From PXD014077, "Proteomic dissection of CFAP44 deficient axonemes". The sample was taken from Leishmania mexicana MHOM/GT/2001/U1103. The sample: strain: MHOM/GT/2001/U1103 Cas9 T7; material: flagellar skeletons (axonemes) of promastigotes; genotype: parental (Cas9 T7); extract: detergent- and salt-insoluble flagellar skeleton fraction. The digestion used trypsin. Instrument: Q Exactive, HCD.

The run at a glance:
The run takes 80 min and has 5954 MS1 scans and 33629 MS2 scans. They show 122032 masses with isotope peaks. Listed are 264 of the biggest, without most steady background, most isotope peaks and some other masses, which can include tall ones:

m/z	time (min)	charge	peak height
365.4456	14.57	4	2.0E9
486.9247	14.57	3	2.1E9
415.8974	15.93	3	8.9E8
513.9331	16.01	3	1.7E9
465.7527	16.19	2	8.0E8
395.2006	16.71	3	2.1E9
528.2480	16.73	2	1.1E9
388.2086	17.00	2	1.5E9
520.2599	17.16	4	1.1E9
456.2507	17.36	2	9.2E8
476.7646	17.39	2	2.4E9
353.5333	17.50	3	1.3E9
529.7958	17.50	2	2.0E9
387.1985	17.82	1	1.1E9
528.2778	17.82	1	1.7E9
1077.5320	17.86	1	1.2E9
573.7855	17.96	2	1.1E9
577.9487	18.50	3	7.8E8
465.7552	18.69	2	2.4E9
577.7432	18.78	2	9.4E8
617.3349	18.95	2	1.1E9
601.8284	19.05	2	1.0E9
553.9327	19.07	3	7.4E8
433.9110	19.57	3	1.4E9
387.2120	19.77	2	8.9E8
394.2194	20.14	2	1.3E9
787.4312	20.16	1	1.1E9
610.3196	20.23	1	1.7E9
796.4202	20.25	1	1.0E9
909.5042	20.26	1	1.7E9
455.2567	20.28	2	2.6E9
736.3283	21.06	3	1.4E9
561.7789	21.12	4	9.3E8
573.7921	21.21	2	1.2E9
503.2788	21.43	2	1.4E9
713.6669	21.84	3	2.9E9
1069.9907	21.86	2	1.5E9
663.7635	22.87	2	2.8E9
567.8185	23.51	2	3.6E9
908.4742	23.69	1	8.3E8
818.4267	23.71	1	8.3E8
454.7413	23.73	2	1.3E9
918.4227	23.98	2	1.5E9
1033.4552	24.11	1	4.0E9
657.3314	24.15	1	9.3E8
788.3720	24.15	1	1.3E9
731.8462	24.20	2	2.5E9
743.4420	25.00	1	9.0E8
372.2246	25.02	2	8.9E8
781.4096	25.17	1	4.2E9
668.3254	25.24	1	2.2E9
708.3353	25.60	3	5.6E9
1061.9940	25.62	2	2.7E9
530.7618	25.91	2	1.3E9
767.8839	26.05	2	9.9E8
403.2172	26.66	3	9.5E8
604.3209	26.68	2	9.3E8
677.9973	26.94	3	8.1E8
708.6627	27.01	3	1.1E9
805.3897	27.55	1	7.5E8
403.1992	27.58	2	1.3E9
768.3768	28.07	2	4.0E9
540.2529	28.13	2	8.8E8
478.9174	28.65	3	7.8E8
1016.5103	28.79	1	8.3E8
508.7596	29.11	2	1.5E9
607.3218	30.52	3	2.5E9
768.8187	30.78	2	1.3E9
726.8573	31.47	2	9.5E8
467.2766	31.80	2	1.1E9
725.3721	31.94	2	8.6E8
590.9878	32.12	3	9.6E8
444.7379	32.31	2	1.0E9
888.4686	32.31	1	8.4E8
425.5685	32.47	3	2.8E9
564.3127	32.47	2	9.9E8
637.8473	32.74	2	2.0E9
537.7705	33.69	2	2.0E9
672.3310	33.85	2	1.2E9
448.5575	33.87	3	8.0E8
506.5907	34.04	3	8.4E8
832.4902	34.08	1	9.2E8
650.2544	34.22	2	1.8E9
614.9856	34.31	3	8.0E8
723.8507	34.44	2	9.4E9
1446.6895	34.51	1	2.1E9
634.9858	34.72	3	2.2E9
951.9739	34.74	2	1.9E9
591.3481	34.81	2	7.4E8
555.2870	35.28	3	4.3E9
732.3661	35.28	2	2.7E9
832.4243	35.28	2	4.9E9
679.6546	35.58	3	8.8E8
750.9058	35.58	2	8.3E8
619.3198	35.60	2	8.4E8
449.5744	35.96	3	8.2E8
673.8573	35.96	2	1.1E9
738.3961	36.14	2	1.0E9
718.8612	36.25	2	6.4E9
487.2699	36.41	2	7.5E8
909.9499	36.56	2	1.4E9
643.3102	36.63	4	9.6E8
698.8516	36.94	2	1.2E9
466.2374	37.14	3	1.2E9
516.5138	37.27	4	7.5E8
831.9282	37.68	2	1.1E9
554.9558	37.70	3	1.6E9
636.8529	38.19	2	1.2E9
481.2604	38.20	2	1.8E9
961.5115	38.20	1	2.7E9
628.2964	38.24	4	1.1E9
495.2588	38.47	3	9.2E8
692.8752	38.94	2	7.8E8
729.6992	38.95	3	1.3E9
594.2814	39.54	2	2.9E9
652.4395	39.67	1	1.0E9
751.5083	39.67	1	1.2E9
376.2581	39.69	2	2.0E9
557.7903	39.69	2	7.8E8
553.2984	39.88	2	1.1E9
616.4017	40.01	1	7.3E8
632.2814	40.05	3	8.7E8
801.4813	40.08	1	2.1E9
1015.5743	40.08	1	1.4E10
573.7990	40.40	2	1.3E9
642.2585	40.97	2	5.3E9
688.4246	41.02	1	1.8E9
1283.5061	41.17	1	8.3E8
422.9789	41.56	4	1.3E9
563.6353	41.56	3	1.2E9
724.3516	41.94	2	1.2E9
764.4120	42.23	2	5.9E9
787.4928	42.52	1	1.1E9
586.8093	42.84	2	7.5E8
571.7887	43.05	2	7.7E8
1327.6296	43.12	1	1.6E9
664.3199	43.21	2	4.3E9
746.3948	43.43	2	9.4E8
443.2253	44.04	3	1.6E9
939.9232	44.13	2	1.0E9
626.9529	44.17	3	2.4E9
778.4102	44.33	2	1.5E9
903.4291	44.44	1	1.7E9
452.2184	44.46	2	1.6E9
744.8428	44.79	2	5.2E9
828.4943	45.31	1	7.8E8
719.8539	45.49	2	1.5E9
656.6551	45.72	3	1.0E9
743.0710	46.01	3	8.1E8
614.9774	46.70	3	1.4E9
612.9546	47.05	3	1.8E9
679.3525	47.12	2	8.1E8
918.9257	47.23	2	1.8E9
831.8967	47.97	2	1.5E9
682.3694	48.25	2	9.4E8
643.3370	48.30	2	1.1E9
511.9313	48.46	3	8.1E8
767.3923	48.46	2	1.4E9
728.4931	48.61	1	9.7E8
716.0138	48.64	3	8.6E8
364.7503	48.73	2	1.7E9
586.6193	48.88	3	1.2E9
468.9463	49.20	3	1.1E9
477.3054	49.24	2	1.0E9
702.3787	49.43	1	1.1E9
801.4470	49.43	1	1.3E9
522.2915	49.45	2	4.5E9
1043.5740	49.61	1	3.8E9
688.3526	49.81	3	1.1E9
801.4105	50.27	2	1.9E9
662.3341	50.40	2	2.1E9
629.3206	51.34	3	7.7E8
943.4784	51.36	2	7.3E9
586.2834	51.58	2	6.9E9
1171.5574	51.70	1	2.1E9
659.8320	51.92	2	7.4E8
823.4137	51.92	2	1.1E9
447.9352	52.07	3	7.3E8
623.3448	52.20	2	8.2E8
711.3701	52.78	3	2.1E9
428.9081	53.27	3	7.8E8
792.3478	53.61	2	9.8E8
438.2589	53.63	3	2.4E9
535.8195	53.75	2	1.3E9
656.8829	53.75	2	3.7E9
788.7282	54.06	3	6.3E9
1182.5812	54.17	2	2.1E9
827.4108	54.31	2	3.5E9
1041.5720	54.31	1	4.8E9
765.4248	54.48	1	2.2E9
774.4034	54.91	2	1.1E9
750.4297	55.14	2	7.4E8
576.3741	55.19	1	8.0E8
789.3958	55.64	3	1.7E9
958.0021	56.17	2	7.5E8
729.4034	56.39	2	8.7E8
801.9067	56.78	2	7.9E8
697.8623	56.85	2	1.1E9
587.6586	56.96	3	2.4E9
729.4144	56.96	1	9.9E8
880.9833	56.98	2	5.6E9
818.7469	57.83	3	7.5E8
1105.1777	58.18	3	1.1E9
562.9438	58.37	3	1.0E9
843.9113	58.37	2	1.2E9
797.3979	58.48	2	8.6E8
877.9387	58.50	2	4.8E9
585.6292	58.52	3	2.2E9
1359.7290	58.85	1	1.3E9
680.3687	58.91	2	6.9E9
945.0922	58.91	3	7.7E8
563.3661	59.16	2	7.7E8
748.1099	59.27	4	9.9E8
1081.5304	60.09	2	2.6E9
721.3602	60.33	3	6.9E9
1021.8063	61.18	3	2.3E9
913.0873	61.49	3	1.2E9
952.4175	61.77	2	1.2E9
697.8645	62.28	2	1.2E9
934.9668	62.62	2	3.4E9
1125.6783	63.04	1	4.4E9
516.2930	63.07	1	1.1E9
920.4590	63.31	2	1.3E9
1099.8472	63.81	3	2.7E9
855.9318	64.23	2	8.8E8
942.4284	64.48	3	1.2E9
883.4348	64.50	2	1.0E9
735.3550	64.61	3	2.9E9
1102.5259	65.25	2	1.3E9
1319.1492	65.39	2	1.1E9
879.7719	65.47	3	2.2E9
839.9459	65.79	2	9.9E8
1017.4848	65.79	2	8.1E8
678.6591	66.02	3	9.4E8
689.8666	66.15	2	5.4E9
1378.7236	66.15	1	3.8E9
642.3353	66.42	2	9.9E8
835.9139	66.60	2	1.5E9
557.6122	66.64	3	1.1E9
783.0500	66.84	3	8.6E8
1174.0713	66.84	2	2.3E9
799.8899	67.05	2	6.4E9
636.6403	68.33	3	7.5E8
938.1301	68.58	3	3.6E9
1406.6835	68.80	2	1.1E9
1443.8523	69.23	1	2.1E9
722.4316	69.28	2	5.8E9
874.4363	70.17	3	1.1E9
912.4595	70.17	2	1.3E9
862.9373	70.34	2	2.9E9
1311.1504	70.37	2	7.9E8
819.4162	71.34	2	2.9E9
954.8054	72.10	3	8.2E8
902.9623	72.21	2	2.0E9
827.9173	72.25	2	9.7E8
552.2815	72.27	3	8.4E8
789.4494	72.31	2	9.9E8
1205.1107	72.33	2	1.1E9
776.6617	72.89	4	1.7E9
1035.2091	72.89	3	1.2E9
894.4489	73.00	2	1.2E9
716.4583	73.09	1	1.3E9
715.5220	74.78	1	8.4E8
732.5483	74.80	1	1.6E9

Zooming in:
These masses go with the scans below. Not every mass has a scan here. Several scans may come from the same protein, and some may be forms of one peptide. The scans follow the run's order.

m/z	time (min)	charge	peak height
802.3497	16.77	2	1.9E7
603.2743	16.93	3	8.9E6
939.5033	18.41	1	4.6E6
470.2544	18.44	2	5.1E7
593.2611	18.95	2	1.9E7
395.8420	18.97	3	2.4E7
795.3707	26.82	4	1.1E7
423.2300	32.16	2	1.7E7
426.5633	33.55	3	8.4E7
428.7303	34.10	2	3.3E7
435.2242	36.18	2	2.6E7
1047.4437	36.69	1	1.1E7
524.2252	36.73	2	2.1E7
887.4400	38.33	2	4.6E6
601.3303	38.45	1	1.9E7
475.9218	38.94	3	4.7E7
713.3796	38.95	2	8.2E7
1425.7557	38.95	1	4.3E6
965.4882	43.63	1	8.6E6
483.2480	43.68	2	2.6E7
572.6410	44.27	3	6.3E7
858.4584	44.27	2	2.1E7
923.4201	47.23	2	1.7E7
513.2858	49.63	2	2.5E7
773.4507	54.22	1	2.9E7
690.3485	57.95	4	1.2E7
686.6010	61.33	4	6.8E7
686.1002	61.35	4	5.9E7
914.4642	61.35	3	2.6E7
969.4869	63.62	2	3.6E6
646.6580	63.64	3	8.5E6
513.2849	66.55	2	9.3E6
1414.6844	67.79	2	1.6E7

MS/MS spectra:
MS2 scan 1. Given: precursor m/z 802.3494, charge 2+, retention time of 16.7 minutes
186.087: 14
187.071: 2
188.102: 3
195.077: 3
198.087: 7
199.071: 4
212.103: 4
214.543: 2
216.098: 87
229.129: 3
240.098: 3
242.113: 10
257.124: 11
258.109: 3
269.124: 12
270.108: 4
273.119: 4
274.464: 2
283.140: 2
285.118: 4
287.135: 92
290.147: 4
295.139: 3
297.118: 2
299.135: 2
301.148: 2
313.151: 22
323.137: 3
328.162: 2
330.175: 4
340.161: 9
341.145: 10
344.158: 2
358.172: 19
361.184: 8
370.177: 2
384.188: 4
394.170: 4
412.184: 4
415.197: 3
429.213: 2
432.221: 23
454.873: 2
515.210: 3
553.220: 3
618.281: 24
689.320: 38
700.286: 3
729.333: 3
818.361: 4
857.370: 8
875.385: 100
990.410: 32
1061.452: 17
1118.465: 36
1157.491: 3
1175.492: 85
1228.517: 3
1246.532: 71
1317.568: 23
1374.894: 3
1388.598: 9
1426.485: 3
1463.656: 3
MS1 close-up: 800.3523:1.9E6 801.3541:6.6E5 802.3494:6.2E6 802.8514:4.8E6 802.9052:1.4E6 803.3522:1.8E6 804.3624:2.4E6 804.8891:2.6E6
Best hit: TNAAAGGADGEAGEAADR (confidence 0.99)
Peak annotations:
mz,ion
875.385,y9+
287.135,b3+
216.098,b2+
1175.492,y13+
1246.532,y14+
689.320,y7+
1118.465,y12+
990.410,y10+
618.281,y6+
1317.568,y15+
432.221,y4+
358.172,b4+
1061.452,y11+
186.087,NA internal
269.124,b3-H2O+
257.124,NAA internal
341.145,b4-NH3+
1388.598,y16+
340.161,b4-H2O+
361.184,y3+
857.370,y9-H2O+
198.087,b2-H2O+
199.071,b2-NH3+
270.108,b3-NH3+
290.147,y2+
818.361,y8+
273.119,y2-NH3+
412.184,b5-NH3+
330.175,a4+
1228.517,y14-H2O+
1157.491,y13-H2O+
258.109,GEA internal
240.098,GEA-H2O internal
415.197,y4-NH3+
188.102,a2+
328.162,NAAA internal
344.158,y3-NH3+
429.213,b5+
187.071,AD internal

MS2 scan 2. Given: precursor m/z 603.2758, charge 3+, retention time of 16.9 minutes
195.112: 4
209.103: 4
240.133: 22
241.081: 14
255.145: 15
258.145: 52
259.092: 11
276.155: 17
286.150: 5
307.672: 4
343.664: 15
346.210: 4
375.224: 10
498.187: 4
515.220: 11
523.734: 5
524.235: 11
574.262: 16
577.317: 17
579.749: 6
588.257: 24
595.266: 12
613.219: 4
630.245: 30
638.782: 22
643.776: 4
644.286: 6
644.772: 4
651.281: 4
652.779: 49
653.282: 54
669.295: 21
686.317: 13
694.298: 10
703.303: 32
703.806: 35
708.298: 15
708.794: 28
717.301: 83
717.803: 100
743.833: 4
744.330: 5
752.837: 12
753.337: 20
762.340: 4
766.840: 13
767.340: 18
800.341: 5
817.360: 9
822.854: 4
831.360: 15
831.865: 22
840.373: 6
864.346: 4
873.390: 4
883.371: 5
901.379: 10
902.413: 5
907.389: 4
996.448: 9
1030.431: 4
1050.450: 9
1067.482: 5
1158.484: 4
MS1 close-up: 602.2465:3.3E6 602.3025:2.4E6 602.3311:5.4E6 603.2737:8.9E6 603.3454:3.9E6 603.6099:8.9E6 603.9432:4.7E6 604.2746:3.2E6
Best hit: ERERDMTQEEEVEK (confidence 0.99)
Peak annotations:
mz,ion
717.803,b11++ isotope
717.301,b11++
653.282,b10++ isotope
258.145,y2-H2O+
652.779,b10++
708.794,b11-NH3++
588.257,b9++
831.865,b13++ isotope
669.295,b5-NH3+
753.337,y12-H2O++ isotope
767.340,b12++ isotope
276.155,y2+
343.664,b5++
708.298,b11-H2O++
831.360,b13++
241.081,EE-H2O internal
766.840,b12++
686.317,b5+
752.837,y12-H2O++
515.220,b8-NH3++
259.092,EE internal
901.379,b7-NH3+
375.224,y3+
817.360,b6+
579.749,b9-NH3++
744.330,y6-H2O+
800.341,b6-NH3+
523.734,b8++
286.150,b2+
1158.484,b9-NH3+
873.390,y7-NH3+
822.854,b13-NH3++
643.776,b10-H2O++
762.340,y6+

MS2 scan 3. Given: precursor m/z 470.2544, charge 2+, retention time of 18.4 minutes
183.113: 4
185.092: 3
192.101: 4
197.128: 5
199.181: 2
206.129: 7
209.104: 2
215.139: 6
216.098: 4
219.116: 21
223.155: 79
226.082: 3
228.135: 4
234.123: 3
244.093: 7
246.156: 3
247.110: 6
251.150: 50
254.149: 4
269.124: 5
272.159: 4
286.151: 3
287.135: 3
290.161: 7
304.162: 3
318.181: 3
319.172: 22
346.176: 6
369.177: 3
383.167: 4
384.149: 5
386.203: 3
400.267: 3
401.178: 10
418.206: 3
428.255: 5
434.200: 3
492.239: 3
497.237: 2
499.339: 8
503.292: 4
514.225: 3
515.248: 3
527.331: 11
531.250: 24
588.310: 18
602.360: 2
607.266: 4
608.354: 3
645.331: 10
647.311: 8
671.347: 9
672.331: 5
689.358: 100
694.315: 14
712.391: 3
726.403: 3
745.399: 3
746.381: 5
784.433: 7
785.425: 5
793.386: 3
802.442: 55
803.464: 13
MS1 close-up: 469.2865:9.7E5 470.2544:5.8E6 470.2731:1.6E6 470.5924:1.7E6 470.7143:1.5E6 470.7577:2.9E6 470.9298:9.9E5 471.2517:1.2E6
Best hit: HLTGLNER (confidence 0.99)
Peak annotations:
mz,ion
689.358,y6+
223.155,a2+
802.442,y7+
251.150,b2+
588.310,y5+
401.178,y3-NH3+
671.347,y6-H2O+
244.093,NE internal
784.433,y7-H2O+
215.139,LT internal
197.128,LT-H2O internal
672.331,y6-NH3+
254.149,LTG-H2O internal
272.159,LTG internal
228.135,LN internal
216.098,NE-CO internal
287.135,y2-NH3+
304.162,y2+
386.203,TGLN internal
226.082,NE-H2O internal
286.151,y2-H2O+
418.206,y3+

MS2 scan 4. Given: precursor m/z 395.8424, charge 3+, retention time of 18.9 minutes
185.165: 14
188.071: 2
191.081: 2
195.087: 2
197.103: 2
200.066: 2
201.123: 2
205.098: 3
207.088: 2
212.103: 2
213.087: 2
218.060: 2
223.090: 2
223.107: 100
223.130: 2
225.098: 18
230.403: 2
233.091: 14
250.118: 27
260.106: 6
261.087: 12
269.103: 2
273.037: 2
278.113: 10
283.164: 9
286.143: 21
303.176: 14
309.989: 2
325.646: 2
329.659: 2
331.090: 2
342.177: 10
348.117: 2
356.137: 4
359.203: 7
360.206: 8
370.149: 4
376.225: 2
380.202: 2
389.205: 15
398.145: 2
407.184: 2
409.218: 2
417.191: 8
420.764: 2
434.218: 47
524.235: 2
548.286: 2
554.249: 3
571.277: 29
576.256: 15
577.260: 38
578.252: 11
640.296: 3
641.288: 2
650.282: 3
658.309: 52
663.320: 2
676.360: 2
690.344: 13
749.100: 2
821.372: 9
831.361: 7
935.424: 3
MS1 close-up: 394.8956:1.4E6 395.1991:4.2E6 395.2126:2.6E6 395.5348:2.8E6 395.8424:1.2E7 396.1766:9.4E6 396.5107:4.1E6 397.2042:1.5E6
Best hit: SYNYSHMQR (confidence 0.99)
Peak annotations:
mz,ion
223.107,a2+
658.309,y5+
434.218,y3+
571.277,y4+
250.118,YN-CO internal
286.143,y4++
225.098,SH internal
303.176,y2+
233.091,b2-H2O+
278.113,YN internal
821.372,y6+
417.191,y3-NH3+
260.106,MQ internal
356.137,SHM internal
640.296,y5-H2O+
554.249,y4-NH3+
935.424,y7+
641.288,y5-NH3+
329.659,y5++
207.088,SH-H2O internal
197.103,SH-CO internal
348.117,b3-NH3+

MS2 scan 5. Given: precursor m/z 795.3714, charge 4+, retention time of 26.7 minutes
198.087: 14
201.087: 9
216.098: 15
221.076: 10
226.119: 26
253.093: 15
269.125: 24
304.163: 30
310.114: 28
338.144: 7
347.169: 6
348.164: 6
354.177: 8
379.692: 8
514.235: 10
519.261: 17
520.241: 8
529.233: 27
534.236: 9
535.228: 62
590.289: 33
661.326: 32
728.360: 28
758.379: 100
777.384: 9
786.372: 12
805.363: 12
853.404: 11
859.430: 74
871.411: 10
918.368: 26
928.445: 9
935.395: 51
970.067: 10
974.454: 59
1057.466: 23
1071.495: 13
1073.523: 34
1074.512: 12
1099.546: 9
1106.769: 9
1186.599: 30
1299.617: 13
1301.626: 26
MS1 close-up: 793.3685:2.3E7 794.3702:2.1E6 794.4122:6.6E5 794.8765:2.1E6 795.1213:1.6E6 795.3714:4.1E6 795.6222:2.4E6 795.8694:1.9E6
Best hit: unassigned

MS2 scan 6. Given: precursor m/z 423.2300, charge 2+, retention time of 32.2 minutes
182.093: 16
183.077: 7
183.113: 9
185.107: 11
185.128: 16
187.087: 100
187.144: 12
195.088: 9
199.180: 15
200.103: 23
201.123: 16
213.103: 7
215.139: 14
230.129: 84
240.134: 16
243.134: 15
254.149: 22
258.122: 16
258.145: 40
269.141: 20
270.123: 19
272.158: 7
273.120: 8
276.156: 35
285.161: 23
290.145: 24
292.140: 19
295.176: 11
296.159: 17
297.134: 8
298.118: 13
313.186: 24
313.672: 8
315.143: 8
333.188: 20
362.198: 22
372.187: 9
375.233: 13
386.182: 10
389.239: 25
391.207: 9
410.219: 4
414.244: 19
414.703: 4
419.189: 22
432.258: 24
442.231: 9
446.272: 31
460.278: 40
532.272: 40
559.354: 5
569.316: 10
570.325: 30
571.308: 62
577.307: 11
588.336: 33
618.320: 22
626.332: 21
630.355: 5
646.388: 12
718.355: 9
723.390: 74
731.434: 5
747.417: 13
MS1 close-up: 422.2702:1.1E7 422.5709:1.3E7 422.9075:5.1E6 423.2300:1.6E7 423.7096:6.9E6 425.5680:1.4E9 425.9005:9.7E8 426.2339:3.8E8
Best hit: AWQALEK (confidence 0.98)
Peak annotations:
mz,ion
230.129,a2+
571.308,y5-NH3+
258.145,y2-H2O+
460.278,y4+
276.156,y2+
588.336,y5+
570.325,y5-H2O+
389.239,y3+
313.186,QAL internal
258.122,b2+
386.182,b3+
442.231,QALE internal

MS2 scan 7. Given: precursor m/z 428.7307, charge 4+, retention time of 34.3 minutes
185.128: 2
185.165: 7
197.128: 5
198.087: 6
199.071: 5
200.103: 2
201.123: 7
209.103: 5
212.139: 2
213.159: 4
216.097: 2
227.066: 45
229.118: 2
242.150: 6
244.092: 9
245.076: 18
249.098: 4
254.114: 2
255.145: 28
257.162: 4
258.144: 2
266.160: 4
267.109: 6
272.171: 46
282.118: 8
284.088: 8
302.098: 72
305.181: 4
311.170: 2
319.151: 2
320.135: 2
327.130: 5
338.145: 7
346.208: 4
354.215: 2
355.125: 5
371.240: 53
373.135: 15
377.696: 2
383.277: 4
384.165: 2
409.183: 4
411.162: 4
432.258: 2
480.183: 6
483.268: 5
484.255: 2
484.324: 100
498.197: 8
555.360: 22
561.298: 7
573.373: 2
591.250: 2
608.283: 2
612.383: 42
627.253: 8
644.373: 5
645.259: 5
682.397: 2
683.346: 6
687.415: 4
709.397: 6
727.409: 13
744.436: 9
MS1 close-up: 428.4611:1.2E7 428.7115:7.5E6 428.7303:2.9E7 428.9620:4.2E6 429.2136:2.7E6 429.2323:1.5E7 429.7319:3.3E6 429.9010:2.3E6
Best hit: none found
Several fragments fit a peptide of similar m/z: SGHESFLQAAAEHAQK (4+, m/z 428.46): b3+ 282.118, y3+ 346.208, b4+ 411.162, y4+ 483.268, b5+ 498.197, b6+ 645.259, y6+ 683.346

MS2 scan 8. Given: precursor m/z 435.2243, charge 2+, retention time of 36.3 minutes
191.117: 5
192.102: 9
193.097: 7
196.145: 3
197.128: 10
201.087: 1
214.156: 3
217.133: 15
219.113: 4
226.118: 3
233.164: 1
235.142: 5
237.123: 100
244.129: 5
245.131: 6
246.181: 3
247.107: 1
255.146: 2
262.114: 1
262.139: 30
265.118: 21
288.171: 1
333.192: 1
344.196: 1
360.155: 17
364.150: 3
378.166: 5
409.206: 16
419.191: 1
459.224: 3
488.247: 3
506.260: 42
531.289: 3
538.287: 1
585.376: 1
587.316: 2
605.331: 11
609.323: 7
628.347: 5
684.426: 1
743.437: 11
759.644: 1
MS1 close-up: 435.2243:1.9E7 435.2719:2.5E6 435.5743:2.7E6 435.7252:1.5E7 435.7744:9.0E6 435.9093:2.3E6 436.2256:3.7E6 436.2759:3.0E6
Best hit: TYVPFDK (confidence 0.99)
Peak annotations:
mz,ion
237.123,a2+
506.260,y4+
262.139,y2+
265.118,b2+
360.155,PFD internal
409.206,y3+
605.331,y5+
197.128,VP internal
244.129,y2-H2O+
459.224,VPFD internal
488.247,y4-H2O+
587.316,y5-H2O+
344.196,VPF internal
247.107,b2-H2O+

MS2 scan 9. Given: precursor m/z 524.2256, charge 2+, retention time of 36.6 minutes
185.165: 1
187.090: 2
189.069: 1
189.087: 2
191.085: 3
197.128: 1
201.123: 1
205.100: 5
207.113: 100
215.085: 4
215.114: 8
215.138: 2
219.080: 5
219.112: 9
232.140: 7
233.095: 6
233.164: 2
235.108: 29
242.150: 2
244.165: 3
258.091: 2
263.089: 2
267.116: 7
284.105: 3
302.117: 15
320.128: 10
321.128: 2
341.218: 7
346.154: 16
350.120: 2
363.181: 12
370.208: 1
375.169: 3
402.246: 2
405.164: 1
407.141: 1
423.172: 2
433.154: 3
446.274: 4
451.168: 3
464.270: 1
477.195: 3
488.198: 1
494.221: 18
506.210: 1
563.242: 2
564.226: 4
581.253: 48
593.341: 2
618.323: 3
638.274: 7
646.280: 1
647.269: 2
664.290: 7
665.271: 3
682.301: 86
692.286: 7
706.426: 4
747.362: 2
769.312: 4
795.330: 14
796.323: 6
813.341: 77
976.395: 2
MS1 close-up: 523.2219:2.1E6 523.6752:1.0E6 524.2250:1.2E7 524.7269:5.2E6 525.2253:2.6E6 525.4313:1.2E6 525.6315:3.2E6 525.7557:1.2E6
Best hit: AYMTSMMGR (confidence 0.99)
Peak annotations:
mz,ion
207.113,a2+
682.301,y6+
813.341,y7+
581.253,y5+
235.108,b2+
494.221,y4+
346.154,y3-NH3+
302.117,MTS-H2O internal
795.330,y7-H2O+
363.181,y3+
320.128,MTS internal
215.114,y2-NH3+
232.140,y2+
664.290,y6-H2O+
233.095,MT internal
205.100,MT-CO internal
219.080,SM internal
564.226,y5-NH3+
215.085,MT-H2O internal
477.195,y4-NH3+
451.168,MTSM internal
665.271,y6-NH3+
191.085,SM-CO internal
976.395,y8+
563.242,y5-H2O+
189.087,TS internal
350.120,SMM internal
263.089,MM internal
189.069,MG internal
407.141,SMMG internal

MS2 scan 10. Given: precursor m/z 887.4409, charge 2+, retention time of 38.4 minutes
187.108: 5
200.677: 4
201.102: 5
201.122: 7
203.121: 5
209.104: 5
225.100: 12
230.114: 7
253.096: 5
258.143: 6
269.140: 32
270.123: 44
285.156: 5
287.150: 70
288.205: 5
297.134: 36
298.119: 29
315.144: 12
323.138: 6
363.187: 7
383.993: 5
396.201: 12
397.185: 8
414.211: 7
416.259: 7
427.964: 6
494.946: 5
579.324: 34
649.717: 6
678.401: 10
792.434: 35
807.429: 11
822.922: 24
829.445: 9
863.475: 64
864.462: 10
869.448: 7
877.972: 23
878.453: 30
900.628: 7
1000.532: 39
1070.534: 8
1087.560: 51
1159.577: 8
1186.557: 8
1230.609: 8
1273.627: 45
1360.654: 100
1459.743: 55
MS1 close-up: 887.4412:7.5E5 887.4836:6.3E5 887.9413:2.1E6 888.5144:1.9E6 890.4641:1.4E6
Best hit: QWVSGESHANVYQLR (confidence 0.99)
Peak annotations:
mz,ion
1360.654,y12+
287.150,a2+
863.475,y7+
1459.743,y13+
1087.560,y9+
1273.627,y11+
1000.532,y8+
297.134,b2-H2O+
792.434,y6+
579.324,y4+
298.119,b2-NH3+
225.100,SH internal
315.144,b2+
396.201,b3-H2O+
678.401,y5+
397.185,b3-NH3+
1070.534,y9-NH3+
416.259,y3+
414.211,b3+
209.104,HA internal
288.205,y2+
187.108,VS internal
285.156,ANV internal

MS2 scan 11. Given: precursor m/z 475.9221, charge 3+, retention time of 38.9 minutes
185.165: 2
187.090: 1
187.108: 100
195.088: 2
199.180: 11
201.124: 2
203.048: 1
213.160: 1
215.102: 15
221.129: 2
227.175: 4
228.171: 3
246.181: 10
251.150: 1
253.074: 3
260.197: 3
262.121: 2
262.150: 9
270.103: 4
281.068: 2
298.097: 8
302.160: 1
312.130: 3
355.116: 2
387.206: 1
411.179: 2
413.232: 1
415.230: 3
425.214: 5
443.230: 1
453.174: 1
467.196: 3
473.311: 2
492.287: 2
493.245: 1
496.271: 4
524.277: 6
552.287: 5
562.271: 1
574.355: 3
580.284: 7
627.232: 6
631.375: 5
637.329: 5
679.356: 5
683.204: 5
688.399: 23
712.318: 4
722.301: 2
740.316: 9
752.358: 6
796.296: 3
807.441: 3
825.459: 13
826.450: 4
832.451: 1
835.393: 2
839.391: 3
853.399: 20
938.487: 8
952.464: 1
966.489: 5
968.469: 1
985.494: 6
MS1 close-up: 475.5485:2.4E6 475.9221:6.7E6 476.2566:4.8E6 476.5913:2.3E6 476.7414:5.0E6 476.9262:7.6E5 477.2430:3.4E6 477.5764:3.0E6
Best hit: DVLLC(+57.02)HGGTGGLVK (confidence 0.99)
Peak annotations:
mz,ion
187.108,a2+
688.399,y8+
215.102,b2+
825.459,y9+
199.180,LL-CO internal
246.181,y2+
298.097,C(+57.02)H internal
985.494,y10+
631.375,y7+
270.103,C(+57.02)H-CO internal
227.175,LL internal
574.355,y6+
807.441,y9-H2O+
228.171,y2-H2O+
185.165,VL-CO internal
411.179,LC(+57.02)H internal
473.311,y5+
195.088,HG internal
355.116,C(+57.02)HG internal
413.232,y9++
387.206,LLC(+57.02) internal
968.469,y10-NH3+
493.245,y10++
213.160,VL internal

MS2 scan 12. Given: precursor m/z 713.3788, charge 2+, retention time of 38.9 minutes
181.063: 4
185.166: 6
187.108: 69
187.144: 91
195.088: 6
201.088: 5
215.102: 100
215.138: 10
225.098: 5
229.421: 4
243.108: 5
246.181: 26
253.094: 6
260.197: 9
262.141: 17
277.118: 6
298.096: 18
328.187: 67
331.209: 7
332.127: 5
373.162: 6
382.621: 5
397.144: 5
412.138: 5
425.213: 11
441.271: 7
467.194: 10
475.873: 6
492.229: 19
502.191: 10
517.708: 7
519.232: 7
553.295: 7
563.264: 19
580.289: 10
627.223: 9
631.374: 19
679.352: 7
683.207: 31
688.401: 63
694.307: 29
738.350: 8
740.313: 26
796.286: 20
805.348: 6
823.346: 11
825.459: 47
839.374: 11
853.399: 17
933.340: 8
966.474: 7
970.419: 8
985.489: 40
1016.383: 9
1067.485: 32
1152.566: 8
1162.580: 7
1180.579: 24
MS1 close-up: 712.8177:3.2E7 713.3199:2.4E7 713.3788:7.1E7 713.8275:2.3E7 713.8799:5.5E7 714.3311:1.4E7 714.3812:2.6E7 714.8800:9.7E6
Same neutral mass as scan 11, at another charge and at about the same time. Recurring here: that scan's b2+, y2+, y7+, y8+, y9+ and y10+.
Best hit: DVLLC(+57.02)HGGTGGLVK (confidence 0.99)
Peak annotations:
mz,ion
215.102,b2+
187.108,a2+
328.187,b3+
688.401,y8+
825.459,y9+
985.489,y10+
1067.485,b11+
246.181,y2+
1180.579,b12+
631.374,y7+
298.096,C(+57.02)H internal
441.271,b4+
195.088,HG internal
412.138,C(+57.02)HGG internal
Likely also present: TIQNFEMATEDK (2+, m/z 713.83): b2+ 215.138, y2+ 262.141, y4+ 492.229, y5+ 563.264, y6+ 694.307, y7+ 823.346, y8+ 970.419

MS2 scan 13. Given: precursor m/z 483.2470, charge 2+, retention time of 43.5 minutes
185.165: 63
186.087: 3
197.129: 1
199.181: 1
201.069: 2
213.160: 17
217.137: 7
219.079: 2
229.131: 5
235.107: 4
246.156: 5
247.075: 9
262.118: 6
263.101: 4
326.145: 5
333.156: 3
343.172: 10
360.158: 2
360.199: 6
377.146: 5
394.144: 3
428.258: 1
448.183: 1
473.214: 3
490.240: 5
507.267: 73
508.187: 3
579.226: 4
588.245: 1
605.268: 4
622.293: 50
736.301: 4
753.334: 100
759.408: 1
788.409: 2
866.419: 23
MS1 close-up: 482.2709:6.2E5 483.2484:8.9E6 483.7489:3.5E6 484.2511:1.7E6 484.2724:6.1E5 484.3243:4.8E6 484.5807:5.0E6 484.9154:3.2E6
Best hit: VLMDFNAR (confidence 0.99)
Peak annotations:
mz,ion
753.334,y6+
507.267,y4+
185.165,a2+
622.293,y5+
866.419,y7+
213.160,b2+
343.172,y3-NH3+
247.075,MD internal
360.199,y3+
262.118,FN internal
229.131,y2-NH3+
246.156,y2+
377.146,DFN internal
490.240,y4-NH3+
605.268,y5-NH3+
736.301,y6-NH3+
235.107,DF-CO internal
263.101,DF internal
508.187,MDFN internal
186.087,NA internal
394.144,MDF internal
333.156,FNA internal
219.079,MD-CO internal
360.158,LMD internal
448.183,DFNA internal

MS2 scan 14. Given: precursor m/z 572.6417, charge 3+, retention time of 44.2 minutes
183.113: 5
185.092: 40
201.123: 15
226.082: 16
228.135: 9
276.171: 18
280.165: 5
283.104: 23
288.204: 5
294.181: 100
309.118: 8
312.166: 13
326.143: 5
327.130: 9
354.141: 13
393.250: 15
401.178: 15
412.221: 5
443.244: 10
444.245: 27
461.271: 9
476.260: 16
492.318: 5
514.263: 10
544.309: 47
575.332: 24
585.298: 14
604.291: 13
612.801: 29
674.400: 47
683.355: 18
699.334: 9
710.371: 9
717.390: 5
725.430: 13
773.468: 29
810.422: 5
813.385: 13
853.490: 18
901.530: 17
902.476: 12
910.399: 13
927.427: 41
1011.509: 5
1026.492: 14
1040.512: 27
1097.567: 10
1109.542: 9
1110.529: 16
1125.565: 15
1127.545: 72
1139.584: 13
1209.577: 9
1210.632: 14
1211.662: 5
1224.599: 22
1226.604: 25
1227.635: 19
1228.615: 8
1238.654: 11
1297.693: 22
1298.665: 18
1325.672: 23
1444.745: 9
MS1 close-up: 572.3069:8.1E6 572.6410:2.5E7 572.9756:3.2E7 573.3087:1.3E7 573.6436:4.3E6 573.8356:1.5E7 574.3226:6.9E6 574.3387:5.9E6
Best hit: PSLNNNAIREDVVFK (confidence 0.90)
Peak annotations:
mz,ion
294.181,y2+
185.092,b2+
612.801,b11++
1224.599,b11+
276.171,y2-H2O+
393.250,y3+
401.178,RED internal
604.291,b11-NH3++
514.263,IRED internal
412.221,b4+
280.165,b3-H2O+
492.318,y4+

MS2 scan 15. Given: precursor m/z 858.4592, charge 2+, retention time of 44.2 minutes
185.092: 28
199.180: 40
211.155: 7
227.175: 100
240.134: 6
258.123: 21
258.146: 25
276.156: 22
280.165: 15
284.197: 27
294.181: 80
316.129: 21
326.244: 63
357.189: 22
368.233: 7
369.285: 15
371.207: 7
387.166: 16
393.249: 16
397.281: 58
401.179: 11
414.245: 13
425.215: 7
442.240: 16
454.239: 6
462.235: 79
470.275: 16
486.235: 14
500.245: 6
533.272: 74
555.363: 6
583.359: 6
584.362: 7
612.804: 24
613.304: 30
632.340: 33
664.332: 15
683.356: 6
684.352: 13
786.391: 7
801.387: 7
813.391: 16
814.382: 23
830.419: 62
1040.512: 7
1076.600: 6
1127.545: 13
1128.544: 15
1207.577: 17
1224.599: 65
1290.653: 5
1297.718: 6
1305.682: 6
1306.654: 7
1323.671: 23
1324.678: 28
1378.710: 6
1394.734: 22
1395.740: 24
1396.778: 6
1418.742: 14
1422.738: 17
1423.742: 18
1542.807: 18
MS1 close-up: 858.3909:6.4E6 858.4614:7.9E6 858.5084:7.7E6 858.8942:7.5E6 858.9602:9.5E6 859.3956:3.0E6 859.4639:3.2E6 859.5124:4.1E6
Same neutral mass as scan 14, at another charge and at about the same time. Shared peaks include scan 14's b2+, b11+, b11++, y2+ and y3+.
Best hit: PSLNNNAIREDVVFK (confidence 0.90)
Peak annotations:
mz,ion
294.181,y2+
1224.599,b11+
613.304,b11++ isotope
1324.678,b12+ isotope
185.092,b2+
1395.740,a13+ isotope
612.804,b11++
1323.671,b12+
1394.734,a13+
1423.742,b13+ isotope
1422.738,b13+
1207.577,b11-NH3+
470.275,AIRE internal
393.249,y3+
280.165,b3-H2O+
1418.742,y12+
401.179,RED internal
1306.654,b12-NH3+
1076.600,y9+
500.245,REDV internal

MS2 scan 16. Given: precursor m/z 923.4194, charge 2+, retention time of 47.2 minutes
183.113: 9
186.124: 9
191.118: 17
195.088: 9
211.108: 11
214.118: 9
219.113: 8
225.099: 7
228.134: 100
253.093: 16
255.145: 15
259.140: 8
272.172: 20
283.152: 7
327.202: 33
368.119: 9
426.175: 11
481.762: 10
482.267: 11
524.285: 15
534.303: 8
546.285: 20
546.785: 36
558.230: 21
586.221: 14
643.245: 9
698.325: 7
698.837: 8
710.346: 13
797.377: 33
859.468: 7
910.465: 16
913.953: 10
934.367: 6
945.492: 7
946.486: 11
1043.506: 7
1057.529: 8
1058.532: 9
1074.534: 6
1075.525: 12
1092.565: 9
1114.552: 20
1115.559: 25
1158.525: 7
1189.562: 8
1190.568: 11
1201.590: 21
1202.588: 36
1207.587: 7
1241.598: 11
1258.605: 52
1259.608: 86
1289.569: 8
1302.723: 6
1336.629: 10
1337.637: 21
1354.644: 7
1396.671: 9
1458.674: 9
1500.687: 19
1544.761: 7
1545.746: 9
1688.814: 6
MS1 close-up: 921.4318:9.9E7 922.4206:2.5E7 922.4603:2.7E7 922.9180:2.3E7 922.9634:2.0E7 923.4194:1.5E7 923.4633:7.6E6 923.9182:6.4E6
Best hit: AFDDHGSGFISGETFTR via the M+2 peak (confidence 0.99)
Peak annotations:
mz,ion
1259.608,y12+ isotope
1258.605,y12+
1202.588,y11+ isotope
797.377,y7+
1115.559,y10+ isotope
1201.590,y11+
558.230,a5+
1114.552,y10+
191.118,a2+
910.465,y8+
524.285,y4+
586.221,b5+
710.346,y6+
1058.532,y9+ isotope
643.245,b6+
368.119,DDH internal
219.113,b2+
259.140,y2-NH3+
1057.529,y9+
934.367,b9+

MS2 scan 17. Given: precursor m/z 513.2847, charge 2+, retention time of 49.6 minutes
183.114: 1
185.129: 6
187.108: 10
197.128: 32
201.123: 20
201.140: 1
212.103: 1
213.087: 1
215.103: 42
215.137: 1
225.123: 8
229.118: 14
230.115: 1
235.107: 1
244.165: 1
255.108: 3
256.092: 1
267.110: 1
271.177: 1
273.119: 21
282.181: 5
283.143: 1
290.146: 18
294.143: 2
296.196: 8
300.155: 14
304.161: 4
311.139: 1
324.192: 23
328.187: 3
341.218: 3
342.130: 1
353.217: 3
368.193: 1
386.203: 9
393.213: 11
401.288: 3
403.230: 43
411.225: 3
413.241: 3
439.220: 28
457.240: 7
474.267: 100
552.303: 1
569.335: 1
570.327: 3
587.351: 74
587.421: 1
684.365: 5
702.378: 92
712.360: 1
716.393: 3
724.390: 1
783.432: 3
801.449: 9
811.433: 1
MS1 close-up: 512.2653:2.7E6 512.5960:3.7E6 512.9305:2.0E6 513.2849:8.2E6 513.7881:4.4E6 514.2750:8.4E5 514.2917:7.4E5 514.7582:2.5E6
Best hit: (-17.03)-QLVDLEAVR (confidence 0.70); or anything else (confidence 0.30)
Peak annotations:
mz,ion
474.267,y4+
702.378,y6+
587.351,y5+
215.103,VD internal
197.128,a2+
439.220,b4+
324.192,b3+
201.123,DL-CO internal
300.155,EAV internal
229.118,DL internal
187.108,VD-CO internal
801.449,y7+
225.123,b2+
296.196,a3+
457.240,y4-NH3+
684.365,y6-H2O+
570.327,y5-NH3+
411.225,a4+
328.187,LVD internal
783.432,y7-H2O+
413.241,LEAV internal
552.303,b5+
569.335,y5-H2O+

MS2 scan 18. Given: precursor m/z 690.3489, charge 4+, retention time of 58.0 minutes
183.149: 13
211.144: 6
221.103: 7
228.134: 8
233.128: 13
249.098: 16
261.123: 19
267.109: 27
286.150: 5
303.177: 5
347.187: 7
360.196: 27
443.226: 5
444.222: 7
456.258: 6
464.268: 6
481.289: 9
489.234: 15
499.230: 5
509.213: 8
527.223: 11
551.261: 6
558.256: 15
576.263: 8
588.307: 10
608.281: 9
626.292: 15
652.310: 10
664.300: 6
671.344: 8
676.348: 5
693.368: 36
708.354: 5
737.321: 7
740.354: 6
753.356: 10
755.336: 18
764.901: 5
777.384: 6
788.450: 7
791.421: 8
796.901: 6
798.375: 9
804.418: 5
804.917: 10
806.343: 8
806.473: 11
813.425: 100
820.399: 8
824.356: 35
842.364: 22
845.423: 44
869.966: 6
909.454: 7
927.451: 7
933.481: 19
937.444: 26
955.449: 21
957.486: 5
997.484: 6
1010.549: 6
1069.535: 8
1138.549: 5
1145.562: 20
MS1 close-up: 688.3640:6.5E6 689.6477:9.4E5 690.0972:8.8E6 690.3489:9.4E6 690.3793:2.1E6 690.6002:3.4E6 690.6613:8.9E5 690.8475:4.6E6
Best hit: EHPYVESLLPLNRPDIMTTTM(+15.99)QR via the M+1 peak (confidence 0.99)
Peak annotations:
mz,ion
813.425,y14-CH4SO++
845.423,y14++
693.368,PLNRPD internal
824.356,b7-H2O+
267.109,b2+
937.444,b8-H2O+
842.364,b7+
955.449,b8+
1145.562,y10-CH4SO+
261.123,PY internal
933.481,y8-CH4SO+
755.336,b6+
249.098,b2-H2O+
626.292,b5+
558.256,PDIMT internal
489.234,PYVE internal
233.128,PY-CO internal
183.149,LP-CO internal
527.223,b4+
753.356,y6+
588.307,y5-CH4SO+
652.310,y5+
608.281,b5-H2O+
481.289,PLNR internal
228.134,LN internal
820.399,y7-CH4SO+
576.263,PYVES internal
509.213,b4-H2O+
737.321,b6-H2O+
927.451,a8+
740.354,y12++
551.261,y4+
211.144,LP internal
997.484,y8+
796.901,y13++
499.230,a4+
286.150,y2-NH3+
764.901,y13-CH4SO++
303.177,y2+
708.354,y12-CH4SO++

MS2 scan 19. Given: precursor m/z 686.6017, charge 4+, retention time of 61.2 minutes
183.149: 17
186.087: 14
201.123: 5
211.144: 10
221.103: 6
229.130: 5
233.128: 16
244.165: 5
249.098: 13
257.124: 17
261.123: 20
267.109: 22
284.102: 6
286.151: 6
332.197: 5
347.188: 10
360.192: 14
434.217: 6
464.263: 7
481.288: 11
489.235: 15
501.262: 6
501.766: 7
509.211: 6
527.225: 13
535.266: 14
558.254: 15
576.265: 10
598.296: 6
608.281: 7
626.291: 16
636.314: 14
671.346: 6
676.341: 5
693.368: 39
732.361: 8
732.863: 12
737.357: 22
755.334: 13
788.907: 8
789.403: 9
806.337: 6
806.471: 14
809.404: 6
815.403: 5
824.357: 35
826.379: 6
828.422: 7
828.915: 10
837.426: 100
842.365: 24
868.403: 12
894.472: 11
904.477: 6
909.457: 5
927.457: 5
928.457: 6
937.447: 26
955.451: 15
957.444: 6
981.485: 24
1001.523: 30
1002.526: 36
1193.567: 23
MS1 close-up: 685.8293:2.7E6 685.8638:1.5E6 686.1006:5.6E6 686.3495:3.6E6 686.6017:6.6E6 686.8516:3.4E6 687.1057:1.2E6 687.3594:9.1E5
Best hit: EHPYVESLLPLNRPDIMTTTMQR via the M+2 peak (confidence 0.99)
Peak annotations:
mz,ion
837.426,y14++
693.368,PLNRPD internal
824.357,b7-H2O+
937.447,b8-H2O+
981.485,y8+
842.365,b7+
1193.567,y10+
267.109,b2+
737.357,y6+
261.123,PY internal
183.149,LP-CO internal
626.291,b5+
233.128,PY-CO internal
489.235,PYVE internal
955.451,b8+
636.314,y5+
535.266,y4+
360.192,PYV internal
755.334,b6+
249.098,b2-H2O+
527.225,b4+
868.403,y7+
732.863,y12++ isotope
481.288,PLNR internal
211.144,LP internal
576.265,PYVES internal
828.915,y14-NH3++
789.403,y13++ isotope
732.361,y12++
788.907,y13++
608.281,b5-H2O+
828.422,y14-H2O++
286.151,y2-NH3+
509.211,b4-H2O+
928.457,a8+ isotope
598.296,a5+
434.217,y3+
201.123,SL internal
927.457,a8+

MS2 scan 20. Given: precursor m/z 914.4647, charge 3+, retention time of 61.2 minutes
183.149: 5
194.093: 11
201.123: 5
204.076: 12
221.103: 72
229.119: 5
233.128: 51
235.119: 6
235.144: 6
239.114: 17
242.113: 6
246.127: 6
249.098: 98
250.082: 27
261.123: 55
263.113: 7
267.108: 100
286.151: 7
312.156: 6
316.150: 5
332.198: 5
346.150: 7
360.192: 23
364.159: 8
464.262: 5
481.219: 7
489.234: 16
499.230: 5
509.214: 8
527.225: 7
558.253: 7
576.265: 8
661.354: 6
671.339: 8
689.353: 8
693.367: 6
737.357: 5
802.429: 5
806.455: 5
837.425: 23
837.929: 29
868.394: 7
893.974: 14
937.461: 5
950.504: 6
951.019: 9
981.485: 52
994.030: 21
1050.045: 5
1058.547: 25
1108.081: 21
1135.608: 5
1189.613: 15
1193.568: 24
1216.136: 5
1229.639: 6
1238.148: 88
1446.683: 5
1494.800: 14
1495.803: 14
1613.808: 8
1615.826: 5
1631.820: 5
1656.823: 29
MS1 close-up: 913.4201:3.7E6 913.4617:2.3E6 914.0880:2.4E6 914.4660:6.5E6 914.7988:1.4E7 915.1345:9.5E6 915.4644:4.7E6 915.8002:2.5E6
Best hit: EHPYVESLLPLNRPDIMTTTMQR (confidence 0.99)
Peak annotations:
mz,ion
267.108,b2+
249.098,b2-H2O+
1238.148,y21++
261.123,PY internal
981.485,y8+
233.128,PY-CO internal
837.929,y14++ isotope
1656.823,y14-NH3+
1058.547,y18++
1193.568,y10+
360.192,PYV internal
837.425,y14++
994.030,y17++
1108.081,y19++
239.114,a2+
489.234,PYVE internal
1189.613,y20++
893.974,y15++
576.265,PYVES internal
509.214,b4-H2O+
364.159,b3+
689.353,PYVESL internal
868.394,y7+
346.150,b3-H2O+
527.225,b4+
286.151,y2-NH3+
235.119,HP internal
693.367,PLNRPD internal
950.504,y16++
1229.639,y21-NH3++
229.119,VE internal
1446.683,y12-NH3+
201.123,SL internal
737.357,y6+
1050.045,y18-NH3++
316.150,VES internal
499.230,a4+

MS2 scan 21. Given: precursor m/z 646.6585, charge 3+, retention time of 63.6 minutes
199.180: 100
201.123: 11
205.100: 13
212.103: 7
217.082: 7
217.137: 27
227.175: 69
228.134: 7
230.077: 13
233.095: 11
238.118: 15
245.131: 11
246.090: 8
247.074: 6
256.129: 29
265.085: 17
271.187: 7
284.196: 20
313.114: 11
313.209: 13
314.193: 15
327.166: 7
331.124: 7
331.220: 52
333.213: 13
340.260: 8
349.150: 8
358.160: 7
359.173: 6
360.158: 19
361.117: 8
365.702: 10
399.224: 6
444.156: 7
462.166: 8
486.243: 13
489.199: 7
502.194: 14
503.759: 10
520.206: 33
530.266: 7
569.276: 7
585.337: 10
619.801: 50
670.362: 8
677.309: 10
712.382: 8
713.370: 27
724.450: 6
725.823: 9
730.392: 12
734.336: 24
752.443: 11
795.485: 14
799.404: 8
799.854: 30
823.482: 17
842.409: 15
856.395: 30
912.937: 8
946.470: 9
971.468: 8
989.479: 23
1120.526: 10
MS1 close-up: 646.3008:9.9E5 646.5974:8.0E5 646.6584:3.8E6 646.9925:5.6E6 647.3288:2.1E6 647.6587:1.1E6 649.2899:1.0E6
Best hit: LLLMNDTMFEGGLGDRR (confidence 0.99)
Peak annotations:
mz,ion
199.180,a2+
227.175,b2+
331.220,y2+
619.801,y11++
856.395,y15++
799.854,y14++
217.137,LM-CO internal
713.370,y7-NH3+
734.336,y13++
989.479,y9-NH3+
314.193,y2-NH3+
842.409,y8-NH3+
205.100,TM-CO internal
230.077,ND internal
313.209,y2-H2O+
486.243,y4-NH3+
730.392,y7+
313.114,NDT-H2O internal
233.095,TM internal
245.131,LM internal
365.702,y7++
503.759,y9++
1120.526,y10-NH3+
677.309,y12++
585.337,b5+
725.823,y13-NH3++
340.260,b3+
462.166,MNDT internal
361.117,MND internal
712.382,y7-H2O+
912.937,y16++
246.090,MN internal
331.124,NDT internal
569.276,y10++
217.082,DT internal
228.134,GGL internal
359.173,LMN internal

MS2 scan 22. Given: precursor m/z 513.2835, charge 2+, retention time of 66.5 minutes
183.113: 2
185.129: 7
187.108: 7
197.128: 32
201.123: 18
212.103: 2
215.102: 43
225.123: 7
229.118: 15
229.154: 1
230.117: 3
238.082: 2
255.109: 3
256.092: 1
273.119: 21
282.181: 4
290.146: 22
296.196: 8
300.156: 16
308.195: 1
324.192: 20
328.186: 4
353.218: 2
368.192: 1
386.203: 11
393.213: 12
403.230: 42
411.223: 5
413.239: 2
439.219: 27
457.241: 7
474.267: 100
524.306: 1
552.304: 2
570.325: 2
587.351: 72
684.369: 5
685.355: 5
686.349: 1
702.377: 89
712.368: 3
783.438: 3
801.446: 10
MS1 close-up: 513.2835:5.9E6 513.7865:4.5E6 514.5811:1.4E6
Best hit: (-17.03)-QLVDLEAVR (confidence 0.75); or anything else (confidence 0.25)
Peak annotations:
mz,ion
474.267,y4+
702.377,y6+
587.351,y5+
215.102,VD internal
197.128,a2+
439.219,b4+
324.192,b3+
201.123,DL-CO internal
300.156,EAV internal
229.118,DL internal
801.446,y7+
296.196,a3+
225.123,b2+
187.108,VD-CO internal
457.241,y4-NH3+
684.369,y6-H2O+
685.355,y6-NH3+
411.223,a4+
328.186,LVD internal
783.438,y7-H2O+
570.325,y5-NH3+
413.239,LEAV internal
552.304,b5+
524.306,a5+

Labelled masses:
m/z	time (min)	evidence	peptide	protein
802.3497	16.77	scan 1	TNAAAGGADGEAGEAADR	EF-hand domain-containing protein (E9AQC6)
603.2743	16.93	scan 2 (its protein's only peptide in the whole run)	ERERDMTQEEEVEK	Transmembrane protein (E9ARE3) (rests on one peptide)
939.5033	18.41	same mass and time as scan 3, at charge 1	HLTGLNER	EF-hand domain-containing protein (E9AQC6)
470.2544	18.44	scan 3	HLTGLNER	EF-hand domain-containing protein (E9AQC6)
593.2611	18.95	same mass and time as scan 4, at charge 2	SYNYSHMQR	EF-hand domain-containing protein (E9AQC6)
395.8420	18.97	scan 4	SYNYSHMQR	EF-hand domain-containing protein (E9AQC6)
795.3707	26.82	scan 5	unknown	-
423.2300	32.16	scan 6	AWQALEK	EF-hand domain-containing protein (E9AQC6)
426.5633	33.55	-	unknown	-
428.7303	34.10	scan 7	unknown	-
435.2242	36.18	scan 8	TYVPFDK	EF-hand domain-containing protein (E9AQC6)
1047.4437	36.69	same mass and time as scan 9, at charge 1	AYMTSMMGR	EF-hand domain-containing protein (E9AQC6)
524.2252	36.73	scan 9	AYMTSMMGR	EF-hand domain-containing protein (E9AQC6)
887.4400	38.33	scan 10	QWVSGESHANVYQLR	Uncharacterized protein (E9B2X1)
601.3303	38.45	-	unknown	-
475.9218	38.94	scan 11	DVLLC(+57.02)HGGTGGLVK	EF-hand domain-containing protein (E9AQC6)
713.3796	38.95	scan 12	DVLLC(+57.02)HGGTGGLVK	EF-hand domain-containing protein (E9AQC6)
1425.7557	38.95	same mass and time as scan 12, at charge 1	DVLLC(+57.02)HGGTGGLVK	EF-hand domain-containing protein (E9AQC6)
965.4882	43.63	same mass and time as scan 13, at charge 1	VLMDFNAR	EF-hand domain-containing protein (E9AQC6)
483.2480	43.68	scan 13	VLMDFNAR	EF-hand domain-containing protein (E9AQC6)
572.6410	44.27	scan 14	PSLNNNAIREDVVFK	EF-hand domain-containing protein (E9AQC6)
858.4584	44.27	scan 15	PSLNNNAIREDVVFK	EF-hand domain-containing protein (E9AQC6)
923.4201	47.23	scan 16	AFDDHGSGFISGETFTR via the M+2 peak	EF-hand domain-containing protein (E9AQC6)
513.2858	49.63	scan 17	(-17.03)-QLVDLEAVR (uncertain)	-
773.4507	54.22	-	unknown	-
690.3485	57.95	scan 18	EHPYVESLLPLNRPDIMTTTM(+15.99)QR via the M+1 peak	EF-hand domain-containing protein (E9AQC6)
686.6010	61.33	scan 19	EHPYVESLLPLNRPDIMTTTMQR via the M+2 peak	EF-hand domain-containing protein (E9AQC6)
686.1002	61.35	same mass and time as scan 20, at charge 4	EHPYVESLLPLNRPDIMTTTMQR	EF-hand domain-containing protein (E9AQC6)
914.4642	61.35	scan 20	EHPYVESLLPLNRPDIMTTTMQR	EF-hand domain-containing protein (E9AQC6)
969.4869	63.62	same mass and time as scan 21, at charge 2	LLLMNDTMFEGGLGDRR	Uncharacterized protein (E9B2X1)
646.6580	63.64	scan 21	LLLMNDTMFEGGLGDRR	Uncharacterized protein (E9B2X1)
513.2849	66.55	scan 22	(-17.03)-QLVDLEAVR (uncertain)	-
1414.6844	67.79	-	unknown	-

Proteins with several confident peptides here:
- Scans 1, 3, 4, 6, 8, 9, 11, 12, 13, 14, 15, 16, 18, 19 and 20: 11 peptides of EF-hand domain-containing protein (LMXM_15_1340, E9AQC6). These scans cover residues 2-16, 21-42, 94-118, 126-132, 206-214, 222-239 and 316-354 of its 371 residues.
- Scans 10 and 21: 2 peptides of Uncharacterized protein (LMXM_31_1930, E9B2X1). These scans cover residues 380-396 and 445-459 of its 784 residues.